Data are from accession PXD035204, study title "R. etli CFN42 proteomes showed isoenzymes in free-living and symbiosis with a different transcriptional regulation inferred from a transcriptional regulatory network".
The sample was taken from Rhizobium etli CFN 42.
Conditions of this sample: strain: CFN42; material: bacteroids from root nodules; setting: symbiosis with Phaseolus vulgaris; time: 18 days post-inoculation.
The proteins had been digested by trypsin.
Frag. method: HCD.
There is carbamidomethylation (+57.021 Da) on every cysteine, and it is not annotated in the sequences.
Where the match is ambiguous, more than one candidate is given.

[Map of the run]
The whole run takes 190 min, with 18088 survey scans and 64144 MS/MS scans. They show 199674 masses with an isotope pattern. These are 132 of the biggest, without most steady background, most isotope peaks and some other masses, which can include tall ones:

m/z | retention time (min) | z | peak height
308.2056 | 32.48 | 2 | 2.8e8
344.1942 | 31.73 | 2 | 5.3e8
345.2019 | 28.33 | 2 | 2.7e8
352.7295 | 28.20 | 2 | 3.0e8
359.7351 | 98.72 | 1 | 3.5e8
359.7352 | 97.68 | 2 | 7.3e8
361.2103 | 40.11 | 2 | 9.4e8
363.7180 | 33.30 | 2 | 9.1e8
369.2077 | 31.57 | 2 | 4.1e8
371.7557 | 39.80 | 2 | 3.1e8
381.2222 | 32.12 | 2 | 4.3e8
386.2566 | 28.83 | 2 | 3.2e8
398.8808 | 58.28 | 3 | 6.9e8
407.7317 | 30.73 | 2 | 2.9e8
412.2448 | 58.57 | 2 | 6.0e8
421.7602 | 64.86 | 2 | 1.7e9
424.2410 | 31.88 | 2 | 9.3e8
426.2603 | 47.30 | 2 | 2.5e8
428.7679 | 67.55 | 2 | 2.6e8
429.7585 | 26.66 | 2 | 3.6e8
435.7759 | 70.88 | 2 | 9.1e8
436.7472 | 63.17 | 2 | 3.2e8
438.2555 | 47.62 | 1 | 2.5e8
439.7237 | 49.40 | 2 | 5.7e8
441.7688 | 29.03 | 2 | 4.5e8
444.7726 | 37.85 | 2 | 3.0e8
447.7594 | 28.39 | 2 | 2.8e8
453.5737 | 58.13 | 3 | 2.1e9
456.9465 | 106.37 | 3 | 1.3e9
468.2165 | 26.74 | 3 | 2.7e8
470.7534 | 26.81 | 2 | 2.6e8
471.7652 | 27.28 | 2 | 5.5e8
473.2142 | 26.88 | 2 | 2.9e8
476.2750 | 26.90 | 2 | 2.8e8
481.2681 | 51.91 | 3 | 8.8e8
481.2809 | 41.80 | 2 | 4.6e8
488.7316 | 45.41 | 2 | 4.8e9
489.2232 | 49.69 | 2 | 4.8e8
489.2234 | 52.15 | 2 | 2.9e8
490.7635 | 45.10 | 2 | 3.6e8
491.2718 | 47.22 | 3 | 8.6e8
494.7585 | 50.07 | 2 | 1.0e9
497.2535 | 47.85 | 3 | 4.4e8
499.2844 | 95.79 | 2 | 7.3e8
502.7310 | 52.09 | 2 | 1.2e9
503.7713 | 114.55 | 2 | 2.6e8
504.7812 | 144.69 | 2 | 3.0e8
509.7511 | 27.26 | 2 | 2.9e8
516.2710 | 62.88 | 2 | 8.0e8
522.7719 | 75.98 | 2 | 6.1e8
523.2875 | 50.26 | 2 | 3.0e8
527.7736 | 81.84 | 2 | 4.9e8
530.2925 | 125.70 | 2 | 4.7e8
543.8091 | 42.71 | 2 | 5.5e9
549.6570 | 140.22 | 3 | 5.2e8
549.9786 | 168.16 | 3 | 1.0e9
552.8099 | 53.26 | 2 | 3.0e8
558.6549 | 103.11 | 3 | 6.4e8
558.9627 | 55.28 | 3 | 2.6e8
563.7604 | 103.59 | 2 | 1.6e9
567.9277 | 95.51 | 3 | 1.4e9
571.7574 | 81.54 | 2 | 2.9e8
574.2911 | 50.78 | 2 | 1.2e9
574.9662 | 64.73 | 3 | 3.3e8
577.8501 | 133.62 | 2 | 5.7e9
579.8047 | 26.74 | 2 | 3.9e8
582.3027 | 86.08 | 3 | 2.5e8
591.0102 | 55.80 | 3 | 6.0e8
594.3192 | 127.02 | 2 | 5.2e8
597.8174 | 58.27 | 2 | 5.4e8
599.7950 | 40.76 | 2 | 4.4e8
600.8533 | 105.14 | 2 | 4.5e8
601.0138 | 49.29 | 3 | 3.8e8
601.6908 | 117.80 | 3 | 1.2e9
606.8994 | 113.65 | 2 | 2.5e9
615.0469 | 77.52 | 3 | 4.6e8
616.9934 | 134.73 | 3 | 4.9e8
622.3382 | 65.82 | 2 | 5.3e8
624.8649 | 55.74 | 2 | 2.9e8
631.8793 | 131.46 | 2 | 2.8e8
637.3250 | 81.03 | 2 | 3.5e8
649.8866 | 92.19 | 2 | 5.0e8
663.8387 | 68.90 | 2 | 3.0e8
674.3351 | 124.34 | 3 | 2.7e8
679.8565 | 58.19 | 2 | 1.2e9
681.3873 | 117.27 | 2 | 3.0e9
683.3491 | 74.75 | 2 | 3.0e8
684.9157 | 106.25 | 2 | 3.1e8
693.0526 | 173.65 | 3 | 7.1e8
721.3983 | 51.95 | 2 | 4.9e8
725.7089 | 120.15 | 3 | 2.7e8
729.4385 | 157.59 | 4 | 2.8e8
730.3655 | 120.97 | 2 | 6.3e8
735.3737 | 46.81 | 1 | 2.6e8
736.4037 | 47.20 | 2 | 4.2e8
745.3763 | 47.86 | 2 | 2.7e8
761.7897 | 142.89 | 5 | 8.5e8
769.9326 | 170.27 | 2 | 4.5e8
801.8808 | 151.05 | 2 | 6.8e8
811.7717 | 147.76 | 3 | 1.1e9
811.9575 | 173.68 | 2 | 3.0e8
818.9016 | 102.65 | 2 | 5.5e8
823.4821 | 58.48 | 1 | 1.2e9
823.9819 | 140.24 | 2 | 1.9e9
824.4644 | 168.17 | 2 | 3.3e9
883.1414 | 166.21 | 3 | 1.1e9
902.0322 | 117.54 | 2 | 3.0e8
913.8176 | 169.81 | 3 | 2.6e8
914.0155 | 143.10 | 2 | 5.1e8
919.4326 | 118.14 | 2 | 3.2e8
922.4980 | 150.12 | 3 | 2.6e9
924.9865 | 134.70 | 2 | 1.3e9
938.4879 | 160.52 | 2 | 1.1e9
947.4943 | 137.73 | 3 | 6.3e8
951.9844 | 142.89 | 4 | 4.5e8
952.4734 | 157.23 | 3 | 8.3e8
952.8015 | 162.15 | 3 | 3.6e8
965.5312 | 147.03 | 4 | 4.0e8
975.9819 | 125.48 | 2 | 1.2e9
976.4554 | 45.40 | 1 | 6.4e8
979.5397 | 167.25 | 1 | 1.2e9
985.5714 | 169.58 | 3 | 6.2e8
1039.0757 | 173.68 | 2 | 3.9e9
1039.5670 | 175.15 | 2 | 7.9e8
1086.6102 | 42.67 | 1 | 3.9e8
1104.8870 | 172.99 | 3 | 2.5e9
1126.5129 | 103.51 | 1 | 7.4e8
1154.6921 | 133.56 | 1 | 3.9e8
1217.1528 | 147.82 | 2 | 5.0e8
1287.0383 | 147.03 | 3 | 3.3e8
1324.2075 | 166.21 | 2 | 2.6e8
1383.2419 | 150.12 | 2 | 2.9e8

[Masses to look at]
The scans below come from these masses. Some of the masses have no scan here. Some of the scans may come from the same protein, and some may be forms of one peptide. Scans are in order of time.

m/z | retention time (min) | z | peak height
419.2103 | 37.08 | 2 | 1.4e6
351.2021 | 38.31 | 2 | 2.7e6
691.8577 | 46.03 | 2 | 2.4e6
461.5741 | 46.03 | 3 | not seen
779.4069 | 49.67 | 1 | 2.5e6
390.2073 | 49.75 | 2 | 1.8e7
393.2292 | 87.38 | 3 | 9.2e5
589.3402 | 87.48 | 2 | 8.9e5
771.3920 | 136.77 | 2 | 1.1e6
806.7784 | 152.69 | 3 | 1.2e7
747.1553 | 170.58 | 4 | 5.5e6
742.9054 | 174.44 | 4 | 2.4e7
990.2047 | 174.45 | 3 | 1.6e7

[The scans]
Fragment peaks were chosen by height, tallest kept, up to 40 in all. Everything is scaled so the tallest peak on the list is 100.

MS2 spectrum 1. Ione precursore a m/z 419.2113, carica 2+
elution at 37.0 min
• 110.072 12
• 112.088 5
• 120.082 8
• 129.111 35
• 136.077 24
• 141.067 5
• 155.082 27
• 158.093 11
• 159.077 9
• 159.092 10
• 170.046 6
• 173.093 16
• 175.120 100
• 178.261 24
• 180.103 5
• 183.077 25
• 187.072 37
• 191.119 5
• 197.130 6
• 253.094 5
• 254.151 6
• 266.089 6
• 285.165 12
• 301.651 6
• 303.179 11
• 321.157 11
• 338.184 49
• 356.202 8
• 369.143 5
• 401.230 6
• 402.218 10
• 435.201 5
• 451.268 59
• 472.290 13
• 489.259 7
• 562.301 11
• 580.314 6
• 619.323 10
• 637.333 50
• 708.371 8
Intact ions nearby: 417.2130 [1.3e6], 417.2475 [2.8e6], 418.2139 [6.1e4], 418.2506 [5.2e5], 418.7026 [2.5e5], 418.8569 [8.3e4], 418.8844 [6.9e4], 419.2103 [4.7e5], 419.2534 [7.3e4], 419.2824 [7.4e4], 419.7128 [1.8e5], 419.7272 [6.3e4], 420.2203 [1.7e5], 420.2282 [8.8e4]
Candidate sequences:
1. EAGEIYR (very strong, 99%)
From: Hypothetical conserved protein (RHE_CH01976, Q2K8S5)
Annotation: {"immonium R-NH3": 112.088, "immonium Y": 136.077, "y1-NH3": 158.093, "int(GE-CO)": 159.077, "a2": 173.093, "y1": 175.120, "b2-H2O": 183.077, "int(GE)": 187.072, "y2-NH3": 321.157, "y2": 338.184, "b4-H2O": 369.143, "y3": 451.268, "y4-H2O": 562.301, "y4": 580.314, "y5-H2O": 619.323, "y5": 637.333, "y6": 708.371}

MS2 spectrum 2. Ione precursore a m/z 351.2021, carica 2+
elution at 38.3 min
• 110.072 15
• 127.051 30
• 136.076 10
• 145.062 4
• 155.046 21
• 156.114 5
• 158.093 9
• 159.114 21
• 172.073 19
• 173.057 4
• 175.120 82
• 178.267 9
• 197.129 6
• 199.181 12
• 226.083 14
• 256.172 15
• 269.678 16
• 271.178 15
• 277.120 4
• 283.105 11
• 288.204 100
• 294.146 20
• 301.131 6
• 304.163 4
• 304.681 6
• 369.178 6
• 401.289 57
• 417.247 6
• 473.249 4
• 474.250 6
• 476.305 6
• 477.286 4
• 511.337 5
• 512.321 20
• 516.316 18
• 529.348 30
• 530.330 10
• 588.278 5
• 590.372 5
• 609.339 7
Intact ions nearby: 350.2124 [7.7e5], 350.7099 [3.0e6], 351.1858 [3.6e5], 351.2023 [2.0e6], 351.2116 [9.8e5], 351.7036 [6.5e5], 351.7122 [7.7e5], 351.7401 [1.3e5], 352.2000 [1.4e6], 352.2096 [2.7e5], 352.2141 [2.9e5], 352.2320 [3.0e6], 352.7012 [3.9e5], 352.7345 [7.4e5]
Candidate sequences: unknown

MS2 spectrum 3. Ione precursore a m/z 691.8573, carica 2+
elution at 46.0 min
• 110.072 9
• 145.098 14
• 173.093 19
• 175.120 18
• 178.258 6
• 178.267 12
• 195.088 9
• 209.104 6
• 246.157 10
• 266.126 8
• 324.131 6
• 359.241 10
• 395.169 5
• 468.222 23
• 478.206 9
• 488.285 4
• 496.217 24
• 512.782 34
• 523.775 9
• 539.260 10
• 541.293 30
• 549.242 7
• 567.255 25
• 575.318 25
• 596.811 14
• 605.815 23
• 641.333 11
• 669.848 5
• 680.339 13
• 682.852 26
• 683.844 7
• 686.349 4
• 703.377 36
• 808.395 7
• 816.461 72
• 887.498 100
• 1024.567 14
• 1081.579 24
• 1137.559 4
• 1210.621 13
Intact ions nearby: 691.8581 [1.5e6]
Candidate sequences:
1. TAEGHALQSEIAR (very strong, 99%)
From: Hypothetical conserved protein (RHE_CH01976, Q2K8S5)
Annotation: {"immonium H": 110.072, "a2": 145.098, "b2": 173.093, "y1": 175.120, "int(GH)": 195.088, "int(HA)": 209.104, "y2": 246.157, "int(GHA)": 266.126, "int(EGH)": 324.131, "y3": 359.241, "int(AEGH)": 395.169, "a5": 468.222, "b5-H2O": 478.206, "y4": 488.285, "b5": 496.217, "y9(2+)": 512.782, "a6": 539.260, "y10(2+)": 541.293, "b6-H2O": 549.242, "b6": 567.255, "y5": 575.318, "y11-H2O(2+)": 596.811, "y11(2+)": 605.815, "y12(2+)": 641.333, "b7": 680.339, "precursor-H2O(2+)": 682.852, "y6-NH3": 686.349, "y6": 703.377, "b8": 808.395, "y7": 816.461, "y8": 887.498, "y9": 1024.567, "y10": 1081.579, "b11": 1137.559, "y11": 1210.621}

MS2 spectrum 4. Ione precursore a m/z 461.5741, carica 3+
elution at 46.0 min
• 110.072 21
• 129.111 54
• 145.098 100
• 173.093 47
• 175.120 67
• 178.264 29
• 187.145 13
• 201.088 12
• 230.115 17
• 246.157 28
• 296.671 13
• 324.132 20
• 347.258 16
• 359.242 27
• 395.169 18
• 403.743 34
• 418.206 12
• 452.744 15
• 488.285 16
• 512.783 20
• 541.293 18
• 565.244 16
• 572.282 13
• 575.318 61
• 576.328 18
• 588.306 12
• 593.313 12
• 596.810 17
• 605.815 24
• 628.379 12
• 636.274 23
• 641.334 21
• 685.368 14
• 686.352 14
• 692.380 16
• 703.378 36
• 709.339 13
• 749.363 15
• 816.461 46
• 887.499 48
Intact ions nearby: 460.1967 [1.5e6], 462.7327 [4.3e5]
The same neutral mass as scan 3, in a different charge state and at about the same time. The peaks in common include scan 3's y5, y6, y7, y8, y9(2+), y10(2+), y11(2+) and y12(2+).
Candidate sequences:
1. TAEGHALQSEIAR (very strong, 99%)
From: Hypothetical conserved protein (RHE_CH01976, Q2K8S5)
Annotation: {"immonium H": 110.072, "a2": 145.098, "b2": 173.093, "y1": 175.120, "int(AE)": 201.088, "y2": 246.157, "int(EGH)": 324.132, "y3": 359.242, "int(AEGH)": 395.169, "y4": 488.285, "y9(2+)": 512.783, "y10(2+)": 541.293, "y5": 575.318, "y11-H2O(2+)": 596.810, "y11(2+)": 605.815, "y12(2+)": 641.334, "y6-H2O": 685.368, "y6-NH3": 686.352, "y6": 703.378, "y7": 816.461, "y8": 887.499}

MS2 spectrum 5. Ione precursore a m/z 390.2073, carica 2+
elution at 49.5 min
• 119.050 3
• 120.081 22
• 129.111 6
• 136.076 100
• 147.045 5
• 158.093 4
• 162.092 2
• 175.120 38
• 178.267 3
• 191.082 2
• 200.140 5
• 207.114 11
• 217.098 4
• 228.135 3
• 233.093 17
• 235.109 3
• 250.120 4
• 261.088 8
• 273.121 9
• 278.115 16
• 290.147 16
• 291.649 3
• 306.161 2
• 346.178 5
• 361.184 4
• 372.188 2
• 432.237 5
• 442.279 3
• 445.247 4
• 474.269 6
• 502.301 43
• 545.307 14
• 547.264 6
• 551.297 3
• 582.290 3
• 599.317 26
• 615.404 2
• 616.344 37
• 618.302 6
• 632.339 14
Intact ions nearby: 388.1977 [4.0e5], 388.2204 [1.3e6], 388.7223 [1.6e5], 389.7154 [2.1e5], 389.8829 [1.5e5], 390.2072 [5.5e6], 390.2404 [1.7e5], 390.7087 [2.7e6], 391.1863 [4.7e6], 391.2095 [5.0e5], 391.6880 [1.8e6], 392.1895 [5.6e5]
Candidate sequences:
1. FSALADR (very strong, 99%)
From: DNA replication and repair protein RecF (recF, B3PXG8)
Annotation: {"immonium F": 120.081, "y1-NH3": 158.093, "y1": 175.120, "a2": 207.114, "b2-H2O": 217.098, "b2": 235.109, "y2-NH3": 273.121, "y2": 290.147, "y3": 361.184, "y4": 474.269, "y5": 545.307, "y6": 632.339}

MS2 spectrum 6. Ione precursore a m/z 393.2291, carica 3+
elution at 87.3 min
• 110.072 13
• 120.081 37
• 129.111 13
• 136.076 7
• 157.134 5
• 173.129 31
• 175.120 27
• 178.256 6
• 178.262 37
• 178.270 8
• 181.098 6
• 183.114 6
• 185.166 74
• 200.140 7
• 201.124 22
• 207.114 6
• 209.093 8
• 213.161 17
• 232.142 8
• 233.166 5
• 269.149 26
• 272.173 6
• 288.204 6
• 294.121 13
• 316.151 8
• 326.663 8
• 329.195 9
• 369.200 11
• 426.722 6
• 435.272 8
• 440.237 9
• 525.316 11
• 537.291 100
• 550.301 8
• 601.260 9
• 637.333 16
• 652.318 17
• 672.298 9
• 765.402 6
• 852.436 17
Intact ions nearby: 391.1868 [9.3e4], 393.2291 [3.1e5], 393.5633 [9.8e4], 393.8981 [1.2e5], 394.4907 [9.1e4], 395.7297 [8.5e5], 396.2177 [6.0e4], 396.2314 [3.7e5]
Candidate sequences:
1. LVLSLDPAHGR (very strong, 99%)
From: DNA replication and repair protein RecF (recF, B3PXG8)
Annotation: {"immonium H": 110.072, "int(LS-CO)": 173.129, "y1": 175.120, "int(LS-H2O)": 183.114, "a2": 185.166, "int(LS)": 201.124, "b2": 213.161, "y2": 232.142, "y5(2+)": 269.149, "int(SLD)": 316.151, "y6(2+)": 326.663, "y3": 369.200, "y8(2+)": 426.722, "y4": 440.237, "y5": 537.291, "y6": 652.318, "y7": 765.402, "y8": 852.436}

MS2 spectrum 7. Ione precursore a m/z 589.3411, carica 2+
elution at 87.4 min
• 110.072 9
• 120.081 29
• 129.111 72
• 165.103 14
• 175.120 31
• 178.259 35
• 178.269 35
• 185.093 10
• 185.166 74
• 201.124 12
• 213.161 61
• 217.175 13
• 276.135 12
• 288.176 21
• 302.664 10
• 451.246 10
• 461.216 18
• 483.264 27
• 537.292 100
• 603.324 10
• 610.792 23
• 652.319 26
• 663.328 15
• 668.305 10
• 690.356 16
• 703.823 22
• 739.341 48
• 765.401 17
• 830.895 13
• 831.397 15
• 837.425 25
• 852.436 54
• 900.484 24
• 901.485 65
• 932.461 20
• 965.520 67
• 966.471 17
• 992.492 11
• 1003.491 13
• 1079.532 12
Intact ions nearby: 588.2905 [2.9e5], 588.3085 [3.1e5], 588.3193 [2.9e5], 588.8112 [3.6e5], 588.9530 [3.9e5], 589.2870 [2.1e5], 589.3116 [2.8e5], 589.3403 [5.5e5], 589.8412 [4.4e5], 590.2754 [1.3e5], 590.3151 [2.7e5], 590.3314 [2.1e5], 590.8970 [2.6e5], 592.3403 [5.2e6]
Same neutral mass as scan 6, in a different charge state and at about the same time. Shared peaks include scan 6's b2, y1, y5, y6, y7 and y8.
Candidate sequences:
1. LVLSLDPAHGR (very strong, 99%)
From: DNA replication and repair protein RecF (recF, B3PXG8)
Annotation: {"immonium H": 110.072, "y1": 175.120, "a2": 185.166, "int(LS)": 201.124, "b2": 213.161, "y9(2+)": 483.264, "y5": 537.292, "y6": 652.319, "y7": 765.401, "y8": 852.436, "y9": 965.520}

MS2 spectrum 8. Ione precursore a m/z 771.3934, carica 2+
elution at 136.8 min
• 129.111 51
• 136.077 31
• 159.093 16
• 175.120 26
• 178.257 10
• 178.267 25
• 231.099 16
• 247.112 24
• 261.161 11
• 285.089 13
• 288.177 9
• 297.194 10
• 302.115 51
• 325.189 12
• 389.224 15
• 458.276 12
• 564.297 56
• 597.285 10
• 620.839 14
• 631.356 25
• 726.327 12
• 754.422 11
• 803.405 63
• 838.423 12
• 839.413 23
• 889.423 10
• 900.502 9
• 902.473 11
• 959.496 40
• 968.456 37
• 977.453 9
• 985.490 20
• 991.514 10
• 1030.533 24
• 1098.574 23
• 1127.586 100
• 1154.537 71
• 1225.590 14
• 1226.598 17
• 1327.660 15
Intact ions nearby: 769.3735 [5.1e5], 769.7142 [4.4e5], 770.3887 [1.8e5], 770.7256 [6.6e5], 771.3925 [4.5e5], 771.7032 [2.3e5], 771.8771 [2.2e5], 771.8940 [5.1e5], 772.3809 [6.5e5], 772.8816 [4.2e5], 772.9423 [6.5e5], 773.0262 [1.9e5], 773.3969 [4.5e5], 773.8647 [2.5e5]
Candidate sequences:
1. WDLPAGVGDGSGLAAR (very strong, 99%)
From: Hypothetical conserved protein (RHE_CH01976, Q2K8S5)
Annotation: {"immonium W": 159.093, "y1": 175.120, "b2": 302.115, "int(PAGV)": 325.189, "y13(2+)": 564.297, "y14(2+)": 620.839, "y7": 631.356, "y9": 803.405, "y10": 902.473, "y11": 959.496, "b10": 968.456, "y12": 1030.533, "y13": 1127.586, "b13": 1225.590, "b13 isotope": 1226.598}

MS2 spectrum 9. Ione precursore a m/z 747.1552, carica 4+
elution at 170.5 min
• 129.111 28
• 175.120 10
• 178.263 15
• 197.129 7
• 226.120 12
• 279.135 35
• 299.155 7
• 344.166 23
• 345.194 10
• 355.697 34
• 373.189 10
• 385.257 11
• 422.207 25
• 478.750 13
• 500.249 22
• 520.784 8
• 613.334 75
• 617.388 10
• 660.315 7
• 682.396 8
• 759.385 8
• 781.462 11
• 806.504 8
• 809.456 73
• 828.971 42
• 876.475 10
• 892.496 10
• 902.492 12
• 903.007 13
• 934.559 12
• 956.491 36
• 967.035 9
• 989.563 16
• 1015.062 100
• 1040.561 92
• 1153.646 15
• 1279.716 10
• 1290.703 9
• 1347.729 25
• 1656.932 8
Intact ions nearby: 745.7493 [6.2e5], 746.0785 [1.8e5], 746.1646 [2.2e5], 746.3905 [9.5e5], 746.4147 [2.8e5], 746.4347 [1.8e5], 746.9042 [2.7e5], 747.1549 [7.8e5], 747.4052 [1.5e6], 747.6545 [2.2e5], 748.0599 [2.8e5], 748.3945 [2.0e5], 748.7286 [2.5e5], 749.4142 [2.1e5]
Candidate sequences:
1. LRDDIPVM[Oxidation]PGAFPLVGHLPAIVCDLPR via the M+1 peak (very strong, 99%)
From: Cytochrome P450 monooxygenase protein (RHE_PD00249, Q8KLD6)
Annotation: {"y1": 175.120, "int(PV)": 197.129, "int(PGA)": 226.120, "int(PVM[Oxidation])": 344.166, "b6(2+)": 355.697, "int(IVC)": 373.189, "y3": 385.257, "b8(2+)": 478.750, "b4": 500.249, "y9(2+)": 520.784, "b5": 613.334, "y5": 660.315, "y6": 759.385, "a7": 781.462, "b7": 809.456, "y15(2+)": 828.971, "b8-CH4SO": 892.496, "b8": 956.491, "y19(2+)": 1015.062, "y9": 1040.561, "y10": 1153.646, "y11": 1290.703, "y12": 1347.729, "y15": 1656.932}

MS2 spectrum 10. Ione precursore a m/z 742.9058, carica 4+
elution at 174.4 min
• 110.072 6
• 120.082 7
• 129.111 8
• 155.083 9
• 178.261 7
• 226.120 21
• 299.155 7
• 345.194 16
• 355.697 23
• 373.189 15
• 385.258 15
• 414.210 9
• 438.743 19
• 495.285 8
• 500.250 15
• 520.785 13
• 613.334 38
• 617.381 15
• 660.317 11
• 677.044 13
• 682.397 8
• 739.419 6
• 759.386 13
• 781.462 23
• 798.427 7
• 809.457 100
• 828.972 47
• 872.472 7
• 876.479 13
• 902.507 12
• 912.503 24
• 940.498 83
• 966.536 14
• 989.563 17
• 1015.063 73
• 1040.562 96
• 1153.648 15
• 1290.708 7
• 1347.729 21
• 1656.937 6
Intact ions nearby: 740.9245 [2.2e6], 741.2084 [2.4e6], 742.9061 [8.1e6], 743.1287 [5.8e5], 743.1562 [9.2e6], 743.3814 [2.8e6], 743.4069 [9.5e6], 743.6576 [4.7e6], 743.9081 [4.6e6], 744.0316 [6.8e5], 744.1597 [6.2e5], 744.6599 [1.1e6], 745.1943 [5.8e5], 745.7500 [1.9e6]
Candidate sequences:
1. LRDDIPVMPGAFPLVGHLPAIVCDLPR (very strong, 99%)
From: Cytochrome P450 monooxygenase protein (RHE_PD00249, Q8KLD6)
Annotation: {"immonium H": 110.072, "immonium F": 120.082, "int(PG)": 155.083, "int(PGA)": 226.120, "b6(2+)": 355.697, "int(PGAF)": 373.189, "y3": 385.258, "b4": 500.250, "y9(2+)": 520.785, "b5": 613.334, "int(PLVGHL)": 617.381, "y5": 660.317, "y19(3+)": 677.044, "y6": 759.386, "a7": 781.462, "b7": 809.457, "y15(2+)": 828.972, "y7": 872.472, "y16(2+)": 902.507, "a8": 912.503, "b8": 940.498, "y18(2+)": 966.536, "y19(2+)": 1015.063, "y9": 1040.562, "y10": 1153.648, "y11": 1290.708, "y12": 1347.729, "y15": 1656.937}

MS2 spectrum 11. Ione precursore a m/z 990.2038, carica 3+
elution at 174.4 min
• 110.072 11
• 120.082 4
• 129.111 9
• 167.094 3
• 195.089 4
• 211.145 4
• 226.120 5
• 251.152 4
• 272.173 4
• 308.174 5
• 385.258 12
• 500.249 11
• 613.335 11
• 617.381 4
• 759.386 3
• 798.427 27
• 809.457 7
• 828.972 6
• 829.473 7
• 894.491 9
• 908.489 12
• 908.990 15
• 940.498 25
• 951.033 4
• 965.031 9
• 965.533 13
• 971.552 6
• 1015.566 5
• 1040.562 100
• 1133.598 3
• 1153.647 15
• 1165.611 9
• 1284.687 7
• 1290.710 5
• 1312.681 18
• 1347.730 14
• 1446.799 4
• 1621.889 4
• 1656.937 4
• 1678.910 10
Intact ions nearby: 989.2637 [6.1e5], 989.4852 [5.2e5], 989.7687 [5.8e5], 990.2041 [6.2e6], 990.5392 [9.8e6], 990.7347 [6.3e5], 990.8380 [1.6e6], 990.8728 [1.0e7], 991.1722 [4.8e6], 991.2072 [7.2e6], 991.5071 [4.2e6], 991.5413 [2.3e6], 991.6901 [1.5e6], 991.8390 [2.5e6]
The same neutral mass as scan 10, at another charge and at about the same time. Shared peaks include scan 10's y3, y6, y9, y10, y11, y12, y15 and y15(2+).
Candidate sequences:
1. LRDDIPVMPGAFPLVGHLPAIVCDLPR (very strong, 99%)
From: Cytochrome P450 monooxygenase protein (RHE_PD00249, Q8KLD6)
Annotation: {"immonium H": 110.072, "immonium F": 120.082, "int(GH-CO)": 167.094, "int(GH)": 195.089, "int(IP)": 211.145, "int(PGA)": 226.120, "int(HL)": 251.152, "y2": 272.173, "int(GHL)": 308.174, "y3": 385.258, "b4": 500.249, "b5": 613.335, "int(PLVGHL)": 617.381, "y6": 759.386, "b7": 809.457, "y15(2+)": 828.972, "y15(2+) isotope": 829.473, "b17(2+)": 908.489, "b17(2+) isotope": 908.990, "b8": 940.498, "b18(2+)": 965.031, "b18(2+) isotope": 965.533, "y9": 1040.562, "y10": 1153.647, "b11": 1165.611, "a12": 1284.687, "y11": 1290.710, "b12": 1312.681, "y12": 1347.730, "y13": 1446.799, "b15": 1621.889, "y15": 1656.937, "b16": 1678.910}

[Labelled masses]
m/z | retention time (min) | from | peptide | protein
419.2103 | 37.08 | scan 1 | EAGEIYR | Hypothetical conserved protein (Q2K8S5)
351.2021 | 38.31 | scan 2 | unlabelled | -
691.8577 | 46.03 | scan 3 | TAEGHALQSEIAR | Hypothetical conserved protein (Q2K8S5)
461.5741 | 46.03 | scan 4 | TAEGHALQSEIAR | Hypothetical conserved protein (Q2K8S5)
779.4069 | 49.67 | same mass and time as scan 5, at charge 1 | FSALADR | recF
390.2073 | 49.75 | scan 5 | FSALADR | recF
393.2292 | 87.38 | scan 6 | LVLSLDPAHGR | recF
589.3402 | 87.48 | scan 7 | LVLSLDPAHGR | recF
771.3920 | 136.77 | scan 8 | WDLPAGVGDGSGLAAR | Hypothetical conserved protein (Q2K8S5)
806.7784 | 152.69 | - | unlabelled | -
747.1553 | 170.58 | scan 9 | LRDDIPVM[Oxidation]PGAFPLVGHLPAIVCDLPR via the M+1 peak | Cytochrome P450 monooxygenase protein (Q8KLD6)
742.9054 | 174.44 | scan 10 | LRDDIPVMPGAFPLVGHLPAIVCDLPR | Cytochrome P450 monooxygenase protein (Q8KLD6)
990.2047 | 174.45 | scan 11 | LRDDIPVMPGAFPLVGHLPAIVCDLPR | Cytochrome P450 monooxygenase protein (Q8KLD6)

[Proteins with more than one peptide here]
- Scans 1, 3, 4 and 8: 3 peptides of Hypothetical conserved protein (RHE_CH01976, Q2K8S5). These scans cover residues 96-111 and 127-146 of its 350 residues.
- Scans 5, 6 and 7: 2 peptides of DNA replication and repair protein RecF (recF, B3PXG8). These scans cover residues 147-157 and 355-361 of its 374 residues.